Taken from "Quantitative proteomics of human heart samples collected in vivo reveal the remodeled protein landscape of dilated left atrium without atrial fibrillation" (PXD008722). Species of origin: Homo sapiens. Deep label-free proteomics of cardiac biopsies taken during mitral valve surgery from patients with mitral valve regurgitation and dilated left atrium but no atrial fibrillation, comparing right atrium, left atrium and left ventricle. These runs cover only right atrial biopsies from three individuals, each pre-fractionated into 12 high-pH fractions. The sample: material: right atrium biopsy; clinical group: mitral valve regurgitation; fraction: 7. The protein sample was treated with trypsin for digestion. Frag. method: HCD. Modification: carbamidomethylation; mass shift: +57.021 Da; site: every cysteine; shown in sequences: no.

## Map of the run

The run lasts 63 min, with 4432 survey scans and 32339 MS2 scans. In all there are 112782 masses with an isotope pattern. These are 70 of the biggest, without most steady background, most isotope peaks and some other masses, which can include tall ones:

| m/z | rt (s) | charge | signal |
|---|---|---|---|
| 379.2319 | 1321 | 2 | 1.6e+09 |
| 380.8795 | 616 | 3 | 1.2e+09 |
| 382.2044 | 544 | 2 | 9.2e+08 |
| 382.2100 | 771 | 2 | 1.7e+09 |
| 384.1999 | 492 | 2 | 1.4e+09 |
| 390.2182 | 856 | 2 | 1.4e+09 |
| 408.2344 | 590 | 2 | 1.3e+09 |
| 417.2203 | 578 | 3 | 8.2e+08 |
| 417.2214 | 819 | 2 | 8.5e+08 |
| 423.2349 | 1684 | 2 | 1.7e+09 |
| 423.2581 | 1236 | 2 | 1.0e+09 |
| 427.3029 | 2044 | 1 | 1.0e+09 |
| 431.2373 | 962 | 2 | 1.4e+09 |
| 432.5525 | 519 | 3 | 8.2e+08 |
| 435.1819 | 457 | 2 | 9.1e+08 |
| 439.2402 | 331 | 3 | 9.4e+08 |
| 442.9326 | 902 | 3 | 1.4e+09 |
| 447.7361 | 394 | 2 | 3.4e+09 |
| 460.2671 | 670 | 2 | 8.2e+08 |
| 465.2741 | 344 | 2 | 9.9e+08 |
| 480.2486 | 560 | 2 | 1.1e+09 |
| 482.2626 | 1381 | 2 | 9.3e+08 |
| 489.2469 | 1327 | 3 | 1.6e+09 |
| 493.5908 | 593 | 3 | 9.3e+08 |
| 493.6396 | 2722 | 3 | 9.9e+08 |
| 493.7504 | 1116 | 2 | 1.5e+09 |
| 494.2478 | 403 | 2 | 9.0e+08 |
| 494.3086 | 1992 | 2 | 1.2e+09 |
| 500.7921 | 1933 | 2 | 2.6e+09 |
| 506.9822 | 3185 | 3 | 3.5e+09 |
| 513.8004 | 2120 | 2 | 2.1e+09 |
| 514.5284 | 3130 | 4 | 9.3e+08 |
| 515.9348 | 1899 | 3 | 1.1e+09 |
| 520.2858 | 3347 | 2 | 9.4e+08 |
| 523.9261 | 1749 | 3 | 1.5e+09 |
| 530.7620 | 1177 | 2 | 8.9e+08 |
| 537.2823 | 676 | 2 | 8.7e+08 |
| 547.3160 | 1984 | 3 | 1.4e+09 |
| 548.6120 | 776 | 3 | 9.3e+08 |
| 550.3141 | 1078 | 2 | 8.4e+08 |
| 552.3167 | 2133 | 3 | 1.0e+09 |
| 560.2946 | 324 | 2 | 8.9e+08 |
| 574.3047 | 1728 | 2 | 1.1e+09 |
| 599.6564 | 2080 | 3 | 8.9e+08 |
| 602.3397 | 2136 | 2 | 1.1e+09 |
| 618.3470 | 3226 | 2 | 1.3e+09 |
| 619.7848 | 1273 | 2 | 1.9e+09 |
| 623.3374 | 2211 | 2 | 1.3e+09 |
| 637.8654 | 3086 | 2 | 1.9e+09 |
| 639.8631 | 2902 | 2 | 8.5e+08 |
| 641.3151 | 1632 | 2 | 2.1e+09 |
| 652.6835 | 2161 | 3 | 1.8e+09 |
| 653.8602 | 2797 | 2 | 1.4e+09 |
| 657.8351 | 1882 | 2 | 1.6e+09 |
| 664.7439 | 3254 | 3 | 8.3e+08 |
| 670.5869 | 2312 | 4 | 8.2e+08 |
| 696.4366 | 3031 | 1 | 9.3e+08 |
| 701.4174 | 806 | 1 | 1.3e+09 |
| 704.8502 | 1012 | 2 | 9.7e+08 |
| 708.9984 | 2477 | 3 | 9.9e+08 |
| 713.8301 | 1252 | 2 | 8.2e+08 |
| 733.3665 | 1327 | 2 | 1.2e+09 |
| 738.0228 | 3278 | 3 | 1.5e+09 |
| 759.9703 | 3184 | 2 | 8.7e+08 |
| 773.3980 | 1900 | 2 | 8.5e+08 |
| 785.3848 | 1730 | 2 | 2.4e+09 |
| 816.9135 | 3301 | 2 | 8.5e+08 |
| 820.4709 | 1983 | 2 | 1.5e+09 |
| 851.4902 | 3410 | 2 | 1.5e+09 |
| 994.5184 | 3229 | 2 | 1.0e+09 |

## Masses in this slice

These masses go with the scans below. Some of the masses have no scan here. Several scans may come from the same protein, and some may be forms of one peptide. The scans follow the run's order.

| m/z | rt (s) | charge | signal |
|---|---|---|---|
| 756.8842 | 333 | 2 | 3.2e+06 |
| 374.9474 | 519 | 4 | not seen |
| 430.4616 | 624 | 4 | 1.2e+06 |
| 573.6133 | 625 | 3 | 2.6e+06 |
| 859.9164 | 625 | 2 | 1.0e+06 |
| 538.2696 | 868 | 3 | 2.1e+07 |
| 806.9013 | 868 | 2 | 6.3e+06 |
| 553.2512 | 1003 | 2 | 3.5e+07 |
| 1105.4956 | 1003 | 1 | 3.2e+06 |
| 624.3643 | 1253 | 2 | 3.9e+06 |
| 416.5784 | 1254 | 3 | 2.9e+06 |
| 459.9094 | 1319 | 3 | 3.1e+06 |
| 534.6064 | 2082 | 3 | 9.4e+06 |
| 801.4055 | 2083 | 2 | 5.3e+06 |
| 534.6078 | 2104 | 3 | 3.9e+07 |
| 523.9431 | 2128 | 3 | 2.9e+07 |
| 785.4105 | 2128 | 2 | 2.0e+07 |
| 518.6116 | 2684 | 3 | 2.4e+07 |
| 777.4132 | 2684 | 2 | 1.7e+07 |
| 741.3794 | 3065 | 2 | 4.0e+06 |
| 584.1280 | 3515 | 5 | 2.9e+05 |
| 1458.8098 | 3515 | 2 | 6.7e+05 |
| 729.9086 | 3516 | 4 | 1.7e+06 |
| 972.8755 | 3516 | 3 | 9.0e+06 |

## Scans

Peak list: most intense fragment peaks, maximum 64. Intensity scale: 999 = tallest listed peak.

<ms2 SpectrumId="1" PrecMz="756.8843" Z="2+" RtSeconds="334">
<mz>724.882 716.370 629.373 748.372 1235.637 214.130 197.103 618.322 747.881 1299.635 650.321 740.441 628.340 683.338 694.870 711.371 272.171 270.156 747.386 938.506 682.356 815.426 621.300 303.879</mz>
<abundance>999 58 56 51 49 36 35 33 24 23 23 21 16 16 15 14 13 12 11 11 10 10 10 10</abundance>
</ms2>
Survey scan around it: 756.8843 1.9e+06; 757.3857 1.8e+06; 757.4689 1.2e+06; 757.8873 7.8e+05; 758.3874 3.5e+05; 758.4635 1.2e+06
Fragment matches: 724.882: p-CH4SO++, 748.372: p-NH3++, 1235.637: y12-CH4SO, 214.130: b2, 197.103: b2-NH3, 618.322: y12-CH4SO++, 747.881: p-H2O++, 1299.635: y12, 650.321: y12++, 272.171: y2, 621.300: b12++
Suggested sequence: GRPGPVAGHHQM(ox)PR (0.60); alternatively another sequence or form (0.40)
From: Protein transport protein Sec31A (SEC31A, O94979), if the peptide is right

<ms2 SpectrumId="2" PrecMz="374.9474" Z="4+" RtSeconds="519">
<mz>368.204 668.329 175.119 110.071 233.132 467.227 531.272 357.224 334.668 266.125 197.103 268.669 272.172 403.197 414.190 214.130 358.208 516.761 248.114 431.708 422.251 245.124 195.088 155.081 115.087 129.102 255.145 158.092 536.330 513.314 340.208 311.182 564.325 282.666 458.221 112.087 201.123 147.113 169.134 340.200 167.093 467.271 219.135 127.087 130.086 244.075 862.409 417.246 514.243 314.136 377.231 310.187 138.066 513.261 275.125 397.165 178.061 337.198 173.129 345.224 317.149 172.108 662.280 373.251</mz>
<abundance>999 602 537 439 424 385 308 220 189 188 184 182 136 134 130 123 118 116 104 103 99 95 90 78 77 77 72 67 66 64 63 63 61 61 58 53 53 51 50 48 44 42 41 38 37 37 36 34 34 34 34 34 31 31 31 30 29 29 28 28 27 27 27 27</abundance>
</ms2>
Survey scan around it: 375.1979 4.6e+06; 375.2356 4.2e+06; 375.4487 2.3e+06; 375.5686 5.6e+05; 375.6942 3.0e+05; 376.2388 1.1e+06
Fragment matches: 368.204: b4, 668.329: y5, 175.119: y1, 110.071: immonium H, 233.132: b5++, 467.227: y8++, 531.272: y4, 334.668: y5++, 266.125: internal-HQ, 197.103: b2-NH3, 272.172: y2, 403.197: y6++, 214.130: b2, 516.761: y9++, 431.708: y7++, 195.088: internal-GH, 155.081: internal-PG, 255.145: y2-NH3, 158.092: y1-NH3, 536.330: a6, 340.208: a4, 311.182: b3, 564.325: b6, 282.666: b6++, 112.087: immonium R-NH3, 167.093: internal-GH-CO, 127.087: internal-PG-CO, 862.409: y7, 514.243: y4-NH3, 513.261: y4-H2O, 275.125: internal-HH, 397.165: internal-HQM
Suggested sequence: GRPGPVAGHHQMPR (0.99)
From: Protein transport protein Sec31A (SEC31A, O94979)

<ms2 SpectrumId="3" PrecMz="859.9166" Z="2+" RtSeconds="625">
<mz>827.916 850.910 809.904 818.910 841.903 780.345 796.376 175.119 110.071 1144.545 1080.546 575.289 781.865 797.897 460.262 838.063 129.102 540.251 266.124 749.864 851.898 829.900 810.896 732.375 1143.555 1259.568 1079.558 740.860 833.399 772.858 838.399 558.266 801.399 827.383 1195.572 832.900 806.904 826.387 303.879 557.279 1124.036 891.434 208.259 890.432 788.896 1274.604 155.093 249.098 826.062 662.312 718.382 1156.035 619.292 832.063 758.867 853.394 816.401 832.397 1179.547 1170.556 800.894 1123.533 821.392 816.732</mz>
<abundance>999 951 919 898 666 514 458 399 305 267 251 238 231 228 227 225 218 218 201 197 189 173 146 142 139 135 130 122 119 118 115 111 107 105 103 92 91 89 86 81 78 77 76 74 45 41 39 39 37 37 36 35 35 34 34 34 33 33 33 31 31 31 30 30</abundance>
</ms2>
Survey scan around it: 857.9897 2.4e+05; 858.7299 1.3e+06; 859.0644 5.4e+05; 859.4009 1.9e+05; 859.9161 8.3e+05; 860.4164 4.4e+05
Fragment matches: 827.916: p-CH4SO++, 850.910: p-H2O++, 175.119: y1, 1144.545: b11, 1080.546: b11-CH4SO, 575.289: y4, 460.262: y3, 1259.568: b12, 772.858: b14++, 558.266: y4-NH3, 1195.572: b12-CH4SO, 557.279: y4-H2O, 816.401: y14++
Suggested sequence: SAVM(ox)SGNRPLDDRER (0.90)
From: Uncharacterized protein C1orf198 (C1orf198, Q9H425)

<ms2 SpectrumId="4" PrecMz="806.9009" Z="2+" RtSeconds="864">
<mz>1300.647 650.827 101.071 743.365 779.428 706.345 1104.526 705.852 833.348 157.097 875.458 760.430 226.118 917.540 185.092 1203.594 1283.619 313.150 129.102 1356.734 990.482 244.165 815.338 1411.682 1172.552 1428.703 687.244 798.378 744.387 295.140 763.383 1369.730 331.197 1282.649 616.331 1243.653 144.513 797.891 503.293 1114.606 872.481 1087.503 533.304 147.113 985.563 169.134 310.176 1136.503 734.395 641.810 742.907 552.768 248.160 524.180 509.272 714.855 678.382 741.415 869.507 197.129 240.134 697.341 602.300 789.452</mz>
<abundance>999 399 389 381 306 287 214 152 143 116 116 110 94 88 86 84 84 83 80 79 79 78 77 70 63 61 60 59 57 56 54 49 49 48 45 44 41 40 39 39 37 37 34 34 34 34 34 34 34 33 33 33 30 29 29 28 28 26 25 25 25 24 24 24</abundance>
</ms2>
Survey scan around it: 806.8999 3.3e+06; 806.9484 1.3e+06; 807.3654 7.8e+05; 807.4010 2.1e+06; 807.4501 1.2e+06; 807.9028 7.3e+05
Fragment matches: 1300.647: y11, 650.827: y11++, 101.071: immonium Q, 706.345: y12-NH3++, 1104.526: y9, 705.852: y12-H2O++, 157.097: a2, 875.458: y7, 760.430: y6, 226.118: internal-PQ, 185.092: b2, 1203.594: y10, 1283.619: y11-NH3, 313.150: b3, 129.102: y1-H2O, 990.482: y8, 1411.682: y12-NH3, 1428.703: y12, 798.378: p-NH3++, 295.140: b3-H2O, 763.383: y13++, 797.891: p-H2O++, 1087.503: y9-NH3, 533.304: y4, 147.113: y1, 169.134: internal-PV-CO, 552.768: y9++, 248.160: y2, 509.272: b5, 714.855: y12++, 197.129: internal-PV, 602.300: y10++
Suggested sequence: SPQPVNDDNIRETK (0.99)
From: Myopalladin (MYPN, Q86TC9)

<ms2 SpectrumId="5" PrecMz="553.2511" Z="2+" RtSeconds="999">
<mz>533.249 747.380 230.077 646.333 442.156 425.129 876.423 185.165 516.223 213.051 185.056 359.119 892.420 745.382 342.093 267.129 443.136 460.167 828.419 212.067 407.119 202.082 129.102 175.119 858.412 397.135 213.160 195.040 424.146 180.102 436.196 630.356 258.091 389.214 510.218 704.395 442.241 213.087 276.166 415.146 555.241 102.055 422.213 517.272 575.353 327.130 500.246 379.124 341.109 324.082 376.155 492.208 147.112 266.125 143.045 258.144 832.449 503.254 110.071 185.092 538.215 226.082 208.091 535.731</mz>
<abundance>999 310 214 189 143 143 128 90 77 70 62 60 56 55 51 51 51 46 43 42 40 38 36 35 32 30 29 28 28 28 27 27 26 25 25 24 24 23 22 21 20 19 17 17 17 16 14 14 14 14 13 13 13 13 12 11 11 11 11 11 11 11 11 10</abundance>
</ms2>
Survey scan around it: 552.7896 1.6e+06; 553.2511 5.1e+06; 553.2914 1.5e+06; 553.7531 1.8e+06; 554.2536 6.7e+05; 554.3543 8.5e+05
Fragment matches: 533.249: y4, 747.380: y6, 230.077: b2, 646.333: y5, 442.156: b4-H2O, 876.423: y7, 516.223: y4-NH3, 213.051: b2-NH3, 359.119: b3, 342.093: b3-NH3, 267.129: y4++, 443.136: b4-NH3, 460.167: b4, 212.067: b2-H2O, 202.082: a2, 175.119: y1, 858.412: y7-H2O, 436.196: y3, 258.091: internal-PC, 276.166: y2, 555.241: b5-H2O, 102.055: immonium E, 341.109: b3-H2O
Suggested sequence: DNETIPCTR (0.99)
From: Myopalladin (MYPN, Q86TC9)
Probably co-isolated: VLM(ox)DLQNQK/2 at m/z 552.79, with 147.112: y1, 213.160: b2, 389.214: y3, 517.272: y4, 630.356: y5, 745.382: y6, 892.420: y7

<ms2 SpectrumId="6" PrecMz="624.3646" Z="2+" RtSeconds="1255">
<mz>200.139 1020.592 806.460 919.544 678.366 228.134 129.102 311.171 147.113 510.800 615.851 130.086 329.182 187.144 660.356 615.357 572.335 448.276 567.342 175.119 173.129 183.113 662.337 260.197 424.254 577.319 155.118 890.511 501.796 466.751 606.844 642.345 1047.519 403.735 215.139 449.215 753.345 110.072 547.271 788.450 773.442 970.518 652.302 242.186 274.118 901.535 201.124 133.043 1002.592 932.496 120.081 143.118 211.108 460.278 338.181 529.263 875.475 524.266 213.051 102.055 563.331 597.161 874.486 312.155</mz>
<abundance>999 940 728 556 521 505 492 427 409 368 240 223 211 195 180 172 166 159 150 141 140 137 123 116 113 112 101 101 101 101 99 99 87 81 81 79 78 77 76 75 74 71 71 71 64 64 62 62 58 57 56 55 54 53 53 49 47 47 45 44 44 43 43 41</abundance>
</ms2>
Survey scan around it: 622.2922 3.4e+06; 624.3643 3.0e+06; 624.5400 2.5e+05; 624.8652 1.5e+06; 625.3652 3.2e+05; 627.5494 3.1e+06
Fragment matches: 200.139: a2, 1020.592: y9, 806.460: y7, 919.544: y8, 678.366: y6, 228.134: b2, 129.102: y1-H2O, 311.171: b3-H2O, 147.113: y1, 510.800: y9++, 615.851: p-NH3++, 130.086: y1-NH3, 329.182: b3, 187.144: internal-LT-CO, 660.356: y6-H2O, 615.357: p-H2O++, 448.276: y4, 567.342: y10++, 260.197: y2, 424.254: b4-H2O, 577.319: y5, 501.796: y9-H2O++, 403.735: y7++, 215.139: internal-LT, 788.450: y7-H2O, 970.518: b9-H2O, 242.186: y2-H2O, 901.535: y8-H2O, 211.108: b2-NH3, 460.278: y8++, 102.055: immonium E, 312.155: b3-NH3
Suggested sequence: NLTIKTESTLK (0.99)
From: Fatty acid-binding protein 5 (FABP5, Q01469) (or a close relative)

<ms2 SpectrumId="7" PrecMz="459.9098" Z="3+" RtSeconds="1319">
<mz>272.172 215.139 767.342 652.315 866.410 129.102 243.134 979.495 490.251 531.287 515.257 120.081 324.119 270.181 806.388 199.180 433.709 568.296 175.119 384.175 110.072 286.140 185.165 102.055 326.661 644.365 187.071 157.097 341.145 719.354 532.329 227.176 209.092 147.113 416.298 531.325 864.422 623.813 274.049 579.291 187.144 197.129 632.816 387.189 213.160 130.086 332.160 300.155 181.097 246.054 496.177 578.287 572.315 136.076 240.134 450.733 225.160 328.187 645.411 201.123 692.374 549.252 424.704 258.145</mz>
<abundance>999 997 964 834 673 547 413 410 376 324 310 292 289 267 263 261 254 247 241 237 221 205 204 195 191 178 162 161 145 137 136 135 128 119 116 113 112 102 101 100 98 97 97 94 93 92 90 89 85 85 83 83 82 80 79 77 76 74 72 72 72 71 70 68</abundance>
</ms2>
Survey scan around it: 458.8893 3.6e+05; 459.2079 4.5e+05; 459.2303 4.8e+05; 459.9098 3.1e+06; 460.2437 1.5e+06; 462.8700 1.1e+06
Fragment matches: 272.172: y2, 215.139: a2, 767.342: y6, 652.315: y5, 866.410: y7, 129.102: internal-GV-CO, 243.134: b2, 979.495: y8, 490.251: y8++, 515.257: y4, 270.181: internal-GVL, 433.709: y7++, 568.296: y10++, 175.119: y1, 384.175: y6++, 110.072: immonium H, 286.140: internal-EGV, 185.165: internal-VL-CO, 102.055: immonium E, 326.661: y5++, 187.071: internal-EG, 157.097: internal-GV, 341.145: internal-NEP, 623.813: y11-H2O++, 632.816: y11++, 213.160: internal-VL, 300.155: b3, 496.177: internal-N(deam)HNE, 328.187: internal-LVN(deam), 424.704: y7-H2O++
Suggested sequence: LEGVLVN(deam)HNEPR (0.99)
From: Myopalladin (MYPN, Q86TC9)

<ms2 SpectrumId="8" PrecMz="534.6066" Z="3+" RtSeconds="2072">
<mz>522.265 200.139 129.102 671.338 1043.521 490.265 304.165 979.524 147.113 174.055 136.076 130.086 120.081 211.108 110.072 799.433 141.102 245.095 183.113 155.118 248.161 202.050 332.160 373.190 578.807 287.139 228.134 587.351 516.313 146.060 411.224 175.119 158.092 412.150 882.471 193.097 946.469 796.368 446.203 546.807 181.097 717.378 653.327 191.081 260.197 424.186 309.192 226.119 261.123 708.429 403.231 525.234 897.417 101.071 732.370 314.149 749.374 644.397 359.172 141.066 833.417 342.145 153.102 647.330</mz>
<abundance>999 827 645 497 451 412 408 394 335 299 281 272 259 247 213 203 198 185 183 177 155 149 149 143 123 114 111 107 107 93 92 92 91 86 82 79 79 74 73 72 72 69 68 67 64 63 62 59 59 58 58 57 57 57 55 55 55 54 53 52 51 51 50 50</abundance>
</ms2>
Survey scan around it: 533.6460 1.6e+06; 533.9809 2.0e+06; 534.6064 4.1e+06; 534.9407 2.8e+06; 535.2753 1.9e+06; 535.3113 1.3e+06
Fragment matches: 522.265: y8++, 200.139: a2, 129.102: y1-H2O, 671.338: y5, 1043.521: y8, 490.265: y8-CH4SO++, 304.165: internal-IW(diox)-CO, 979.524: y8-CH4SO, 147.113: y1, 136.076: immonium Y, 130.086: y1-NH3, 211.108: b2-NH3, 799.433: y6, 245.095: internal-PM(ox), 248.161: y2, 332.160: internal-IW(diox), 373.190: internal-PM(ox)K, 578.807: y9++, 228.134: b2, 411.224: y3, 882.471: y7-CH4SO, 946.469: y7, 796.368: internal-PM(ox)KPYY, 446.203: b3, 546.807: y9-CH4SO++, 653.327: y5-H2O, 424.186: internal-PYY, 261.123: internal-PY, 525.234: internal-PYYT
Suggested sequence: NIW(diox)IPM(ox)KPYYTK (0.90)
From: ATP synthase F(0) complex subunit j, mitochondrial (ATP5MJ, P56378)

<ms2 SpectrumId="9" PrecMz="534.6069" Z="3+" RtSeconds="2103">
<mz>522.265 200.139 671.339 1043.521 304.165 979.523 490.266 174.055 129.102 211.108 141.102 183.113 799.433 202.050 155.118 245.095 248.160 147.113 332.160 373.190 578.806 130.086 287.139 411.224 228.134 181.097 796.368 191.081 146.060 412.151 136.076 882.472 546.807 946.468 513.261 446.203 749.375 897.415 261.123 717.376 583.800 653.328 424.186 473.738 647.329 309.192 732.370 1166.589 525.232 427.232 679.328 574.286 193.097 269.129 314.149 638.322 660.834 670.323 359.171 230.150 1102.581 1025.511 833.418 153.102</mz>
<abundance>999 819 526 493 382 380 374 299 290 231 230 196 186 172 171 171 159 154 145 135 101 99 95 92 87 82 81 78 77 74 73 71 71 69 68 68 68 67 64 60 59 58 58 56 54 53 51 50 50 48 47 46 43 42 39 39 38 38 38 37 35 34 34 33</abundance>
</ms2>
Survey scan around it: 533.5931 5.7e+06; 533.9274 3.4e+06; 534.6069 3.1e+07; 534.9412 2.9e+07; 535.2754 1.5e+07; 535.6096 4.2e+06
The same precursor as scan 8. The peaks in common include that scan's y2, y3, y5, y6, y7, y8, y8++ and y9++.
Fragment matches: 522.265: y8++, 200.139: a2, 671.339: y5, 1043.521: y8, 304.165: internal-IW(diox)-CO, 979.523: y8-CH4SO, 490.266: y8-CH4SO++, 129.102: y1-H2O, 211.108: b2-NH3, 799.433: y6, 245.095: internal-PM(ox), 248.160: y2, 147.113: y1, 332.160: internal-IW(diox), 373.190: internal-PM(ox)K, 578.806: y9++, 130.086: y1-NH3, 411.224: y3, 228.134: b2, 796.368: internal-PM(ox)KPYY, 136.076: immonium Y, 882.472: y7-CH4SO, 546.807: y9-CH4SO++, 946.468: y7, 513.261: y8-H2O++, 446.203: b3, 261.123: internal-PY, 653.328: y5-H2O, 424.186: internal-PYY, 473.738: y7++, 525.232: internal-PYYT, 679.328: y10-NH3++, 574.286: y4, 638.322: b5-H2O, 230.150: y2-H2O, 1025.511: y8-H2O
Suggested sequence: NIW(diox)IPM(ox)KPYYTK (0.90)
From: ATP synthase F(0) complex subunit j, mitochondrial (ATP5MJ, P56378)

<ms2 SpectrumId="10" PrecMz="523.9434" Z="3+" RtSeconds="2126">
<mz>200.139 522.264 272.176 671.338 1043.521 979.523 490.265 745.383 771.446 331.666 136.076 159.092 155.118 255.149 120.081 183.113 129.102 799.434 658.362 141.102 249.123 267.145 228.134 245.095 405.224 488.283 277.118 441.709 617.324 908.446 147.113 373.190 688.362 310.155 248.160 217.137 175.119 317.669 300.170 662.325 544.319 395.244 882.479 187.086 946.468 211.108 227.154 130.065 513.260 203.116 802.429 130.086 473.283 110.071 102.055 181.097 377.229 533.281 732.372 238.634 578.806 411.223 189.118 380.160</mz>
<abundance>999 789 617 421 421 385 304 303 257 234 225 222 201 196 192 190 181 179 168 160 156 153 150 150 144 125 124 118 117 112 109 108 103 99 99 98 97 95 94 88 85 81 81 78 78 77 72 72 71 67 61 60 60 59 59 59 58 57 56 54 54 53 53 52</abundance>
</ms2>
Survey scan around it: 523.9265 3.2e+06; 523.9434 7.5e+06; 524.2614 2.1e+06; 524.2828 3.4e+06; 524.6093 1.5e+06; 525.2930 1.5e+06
Relative to scan 8, this peptide measures about 31.99 Da lighter. Shared peaks include scan 8's y2, y3, y5, y6, y7, y8, y8++ and y9++.
Fragment matches: 200.139: a2, 522.264: y8++, 272.176: internal-IW-CO, 671.338: y5, 1043.521: y8, 979.523: y8-CH4SO, 490.265: y8-CH4SO++, 136.076: immonium Y, 159.092: immonium W, 129.102: y1-H2O, 799.434: y6, 228.134: b2, 245.095: internal-PM(ox), 147.113: y1, 373.190: internal-PM(ox)K, 248.160: y2, 300.170: internal-IW, 946.468: y7, 211.108: b2-NH3, 513.260: y8-H2O++, 130.086: y1-NH3, 578.806: y9++, 411.223: y3
Suggested sequence: NIWIPM(ox)KPYYTK (0.99)
From: ATP synthase F(0) complex subunit j, mitochondrial (ATP5MJ, P56378)

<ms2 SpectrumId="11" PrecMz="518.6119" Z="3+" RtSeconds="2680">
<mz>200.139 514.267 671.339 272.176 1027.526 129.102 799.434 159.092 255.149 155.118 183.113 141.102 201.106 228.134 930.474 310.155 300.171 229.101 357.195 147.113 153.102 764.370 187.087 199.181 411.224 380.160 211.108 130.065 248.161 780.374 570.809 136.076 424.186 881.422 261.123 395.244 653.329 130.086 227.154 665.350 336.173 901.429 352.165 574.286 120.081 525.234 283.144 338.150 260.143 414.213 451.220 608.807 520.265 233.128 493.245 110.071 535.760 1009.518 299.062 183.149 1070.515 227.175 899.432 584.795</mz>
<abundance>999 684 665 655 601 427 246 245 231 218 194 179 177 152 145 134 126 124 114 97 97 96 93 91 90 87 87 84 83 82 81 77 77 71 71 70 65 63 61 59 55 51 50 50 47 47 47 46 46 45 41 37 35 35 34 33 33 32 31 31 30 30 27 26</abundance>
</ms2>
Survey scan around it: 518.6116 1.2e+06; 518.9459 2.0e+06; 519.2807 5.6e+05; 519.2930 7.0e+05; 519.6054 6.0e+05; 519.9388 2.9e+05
Against scan 10, this peptide measures about 15.99 Da lighter. The peaks in common include that scan's b2, y1, y2, y3, y5 and y6. Moved by the same mass, divided by the ion's charge: scan 10's y7 to 930.474, y8 to 1027.526, y8++ to 514.267, y9++ to 570.809.
Fragment matches: 200.139: a2, 514.267: y8++, 671.339: y5, 272.176: internal-IW-CO, 1027.526: y8, 129.102: y1-H2O, 799.434: y6, 159.092: immonium W, 201.106: internal-PM-CO, 228.134: b2, 930.474: y7, 300.171: internal-IW, 229.101: internal-PM, 357.195: internal-PMK, 147.113: y1, 411.224: y3, 211.108: b2-NH3, 248.161: y2, 780.374: internal-PMKPYY, 570.809: y9++, 136.076: immonium Y, 424.186: internal-PYY, 261.123: internal-PY, 653.329: y5-H2O, 130.086: y1-NH3, 336.173: y5++, 574.286: y4, 525.234: internal-PYYT, 260.143: internal-MK, 414.213: b3, 233.128: internal-PY-CO, 1009.518: y8-H2O
Suggested sequence: NIWIPMKPYYTK (0.99)
From: ATP synthase F(0) complex subunit j, mitochondrial (ATP5MJ, P56378)

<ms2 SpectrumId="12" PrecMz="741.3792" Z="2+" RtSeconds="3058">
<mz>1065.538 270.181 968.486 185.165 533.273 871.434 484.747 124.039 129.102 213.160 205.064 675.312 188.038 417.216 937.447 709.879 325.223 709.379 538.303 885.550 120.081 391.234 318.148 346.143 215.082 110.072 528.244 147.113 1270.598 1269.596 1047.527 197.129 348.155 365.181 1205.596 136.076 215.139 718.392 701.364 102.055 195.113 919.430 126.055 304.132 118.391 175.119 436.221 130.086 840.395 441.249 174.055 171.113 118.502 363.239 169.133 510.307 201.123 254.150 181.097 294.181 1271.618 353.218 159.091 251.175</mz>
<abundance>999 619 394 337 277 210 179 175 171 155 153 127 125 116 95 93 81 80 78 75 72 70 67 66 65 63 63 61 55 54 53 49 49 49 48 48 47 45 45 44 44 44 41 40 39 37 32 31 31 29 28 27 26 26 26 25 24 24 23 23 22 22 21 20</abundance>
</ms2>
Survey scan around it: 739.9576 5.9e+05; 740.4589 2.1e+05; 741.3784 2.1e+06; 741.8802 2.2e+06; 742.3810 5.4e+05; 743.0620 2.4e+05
Fragment matches: 1065.538: y8, 270.181: b3, 968.486: y7, 185.165: a2, 533.273: y8++, 871.434: y6, 484.747: y7++, 129.102: y1-H2O, 213.160: b2, 205.064: internal-GM(ox), 675.312: y4, 417.216: b4, 709.879: p-CH4SO++ M+1, 709.379: p-CH4SO++, 538.303: internal-PPPVF, 120.081: immonium F, 391.234: internal-PPPV, 318.148: internal-IGM(ox), 528.244: y3, 147.113: y1, 1270.598: y10 M+1, 1269.596: y10, 197.129: internal-PV, 348.155: y2-NH3, 365.181: y2, 1205.596: y10-CH4SO, 136.076: immonium Y, 701.364: internal-PPPVFY, 195.113: internal-PP, 436.221: y6++, 130.086: y1-NH3, 441.249: internal-PPVF, 171.113: internal-IG, 169.133: internal-PV-CO, 294.181: internal-PPV, 353.218: b4-CH4SO, 159.091: immonium W
Suggested sequence: VIGM(ox)PPPVFYW(diox)K (0.90)
From: Myopalladin (MYPN, Q86TC9)

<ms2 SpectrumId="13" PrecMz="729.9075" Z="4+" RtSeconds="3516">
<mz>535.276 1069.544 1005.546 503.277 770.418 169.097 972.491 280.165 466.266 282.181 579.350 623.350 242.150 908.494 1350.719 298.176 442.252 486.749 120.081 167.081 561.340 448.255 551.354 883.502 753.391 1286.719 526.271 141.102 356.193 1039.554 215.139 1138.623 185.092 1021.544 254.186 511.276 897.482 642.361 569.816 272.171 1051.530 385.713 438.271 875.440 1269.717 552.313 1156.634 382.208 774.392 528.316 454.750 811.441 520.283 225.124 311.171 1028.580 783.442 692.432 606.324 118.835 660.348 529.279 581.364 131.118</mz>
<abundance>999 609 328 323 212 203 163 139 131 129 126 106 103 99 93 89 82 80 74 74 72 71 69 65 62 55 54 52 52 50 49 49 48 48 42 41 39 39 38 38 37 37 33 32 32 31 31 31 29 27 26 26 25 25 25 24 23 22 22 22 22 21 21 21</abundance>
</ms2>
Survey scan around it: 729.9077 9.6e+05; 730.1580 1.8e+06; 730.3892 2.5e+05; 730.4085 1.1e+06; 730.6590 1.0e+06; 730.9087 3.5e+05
Fragment matches: 535.276: y10++, 1069.544: y10, 1005.546: y10-CH4SO, 503.277: y10-CH4SO++, 770.418: b7, 169.097: internal-PA, 972.491: y9, 280.165: internal-LPS-H2O, 466.266: internal-PSLPA, 282.181: internal-LPA, 579.350: internal-PSLPAI, 623.350: b6, 242.150: b2, 908.494: y9-CH4SO, 1350.719: y13, 298.176: internal-LPS, 486.749: y9++, 120.081: immonium F, 167.081: internal-PS-H2O, 883.502: b8, 753.391: b7-NH3, 1286.719: y13-CH4SO, 526.271: y10-H2O++, 141.102: internal-PA-CO, 356.193: b3, 1039.554: b10-H2O, 1138.623: b11-H2O, 185.092: internal-PS, 272.171: y2, 1051.530: y10-H2O, 875.440: y8, 1269.717: b12, 552.313: b5, 1156.634: b11, 382.208: internal-NPVA, 774.392: y7, 528.316: internal-PVAFL, 454.750: y9-CH4SO++, 811.441: y8-CH4SO, 225.124: b2-NH3, 311.171: internal-NPV, 606.324: b6-NH3, 660.348: y6
Suggested sequence: IQNPVAFLSSVLPSLPAIPPTNAM(ox)GLPR (0.99)
From: Myopalladin (MYPN, Q86TC9)

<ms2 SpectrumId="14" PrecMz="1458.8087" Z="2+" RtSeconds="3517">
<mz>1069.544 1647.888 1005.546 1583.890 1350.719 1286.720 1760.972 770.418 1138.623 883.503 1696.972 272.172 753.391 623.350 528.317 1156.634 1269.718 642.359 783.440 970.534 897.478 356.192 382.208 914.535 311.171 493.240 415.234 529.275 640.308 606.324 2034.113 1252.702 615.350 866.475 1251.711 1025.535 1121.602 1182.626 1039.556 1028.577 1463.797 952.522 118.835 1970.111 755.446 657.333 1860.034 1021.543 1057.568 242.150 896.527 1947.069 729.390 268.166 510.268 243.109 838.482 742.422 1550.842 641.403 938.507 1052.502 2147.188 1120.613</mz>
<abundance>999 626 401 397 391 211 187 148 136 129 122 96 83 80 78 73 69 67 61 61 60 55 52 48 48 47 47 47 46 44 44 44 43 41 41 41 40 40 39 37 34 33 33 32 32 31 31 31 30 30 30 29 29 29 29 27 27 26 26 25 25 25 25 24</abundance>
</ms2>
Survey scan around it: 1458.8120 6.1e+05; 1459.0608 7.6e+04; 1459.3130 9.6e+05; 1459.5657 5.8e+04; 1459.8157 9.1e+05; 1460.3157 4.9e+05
The same neutral mass as scan 13, in a different charge state and at about the same time. The peaks in common include scan 13's b6, b7, b8, b11, b12, y2, y10 and y13.
Fragment matches: 1069.544: y10, 1647.888: y16, 1005.546: y10-CH4SO, 1583.890: y16-CH4SO, 1350.719: y13, 1286.720: y13-CH4SO, 1760.972: y17, 770.418: b7, 1138.623: b11-H2O, 883.503: b8, 1696.972: y17-CH4SO, 272.172: y2, 753.391: b7-NH3, 623.350: b6, 528.317: internal-PVAFL, 1156.634: b11, 1269.718: b12, 970.534: b9, 356.192: b3, 382.208: internal-NPVA, 311.171: internal-NPV, 415.234: internal-PVAF, 606.324: b6-NH3, 2034.113: y20, 1252.702: b12-NH3, 615.350: internal-PVAFLS, 866.475: b8-NH3, 1251.711: b12-H2O, 1182.626: y11, 1039.556: b10-H2O, 1463.797: y14, 952.522: b9-H2O, 1970.111: y20-CH4SO, 1860.034: y18, 1057.568: b10, 242.150: b2, 1947.069: y19, 268.166: internal-PVA, 243.109: internal-QN, 742.422: a7, 1550.842: y15, 2147.188: y21
Suggested sequence: IQNPVAFLSSVLPSLPAIPPTNAM(ox)GLPR (0.99)
From: Myopalladin (MYPN, Q86TC9)

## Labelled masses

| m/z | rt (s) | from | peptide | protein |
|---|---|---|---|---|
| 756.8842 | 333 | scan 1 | GRPGPVAGHHQM(ox)PR (uncertain) | SEC31A, if the peptide is right |
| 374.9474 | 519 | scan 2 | GRPGPVAGHHQMPR | SEC31A |
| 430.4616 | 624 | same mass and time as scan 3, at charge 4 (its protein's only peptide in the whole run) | SAVM(ox)SGNRPLDDRER | C1orf198 (rests on one peptide) |
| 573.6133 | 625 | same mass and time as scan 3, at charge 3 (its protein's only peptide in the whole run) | SAVM(ox)SGNRPLDDRER | C1orf198 (rests on one peptide) |
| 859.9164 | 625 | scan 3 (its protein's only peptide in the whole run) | SAVM(ox)SGNRPLDDRER | C1orf198 (rests on one peptide) |
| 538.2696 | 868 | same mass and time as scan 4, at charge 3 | SPQPVNDDNIRETK | MYPN |
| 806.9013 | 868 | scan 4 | SPQPVNDDNIRETK | MYPN |
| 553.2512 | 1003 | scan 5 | DNETIPCTR | MYPN |
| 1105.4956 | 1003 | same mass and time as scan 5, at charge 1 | DNETIPCTR | MYPN |
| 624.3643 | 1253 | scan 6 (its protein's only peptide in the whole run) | NLTIKTESTLK | FABP5 (or a close relative) (rests on one peptide) |
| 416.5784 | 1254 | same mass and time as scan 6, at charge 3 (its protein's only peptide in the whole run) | NLTIKTESTLK | FABP5 (or a close relative) (rests on one peptide) |
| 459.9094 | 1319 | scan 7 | LEGVLVN(deam)HNEPR | MYPN |
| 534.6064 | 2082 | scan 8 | NIW(diox)IPM(ox)KPYYTK | ATP5MJ |
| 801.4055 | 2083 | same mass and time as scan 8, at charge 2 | NIW(diox)IPM(ox)KPYYTK | ATP5MJ |
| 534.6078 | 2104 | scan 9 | NIW(diox)IPM(ox)KPYYTK | ATP5MJ |
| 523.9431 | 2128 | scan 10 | NIWIPM(ox)KPYYTK | ATP5MJ |
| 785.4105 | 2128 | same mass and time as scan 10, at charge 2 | NIWIPM(ox)KPYYTK | ATP5MJ |
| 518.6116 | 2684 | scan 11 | NIWIPMKPYYTK | ATP5MJ |
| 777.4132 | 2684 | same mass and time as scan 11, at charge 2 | NIWIPMKPYYTK | ATP5MJ |
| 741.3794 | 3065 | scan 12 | VIGM(ox)PPPVFYW(diox)K | MYPN |
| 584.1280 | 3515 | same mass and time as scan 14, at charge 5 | IQNPVAFLSSVLPSLPAIPPTNAM(ox)GLPR | MYPN |
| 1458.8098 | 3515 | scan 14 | IQNPVAFLSSVLPSLPAIPPTNAM(ox)GLPR | MYPN |
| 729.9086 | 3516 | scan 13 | IQNPVAFLSSVLPSLPAIPPTNAM(ox)GLPR | MYPN |
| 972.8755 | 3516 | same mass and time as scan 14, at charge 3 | IQNPVAFLSSVLPSLPAIPPTNAM(ox)GLPR | MYPN |

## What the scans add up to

- Scans 4, 5, 7, 12, 13 and 14: 5 peptides of Myopalladin (MYPN, Q86TC9). These scans cover residues 578-589, 823-850, 867-880, 1195-1206 and 1208-1216 of its 1320 residues.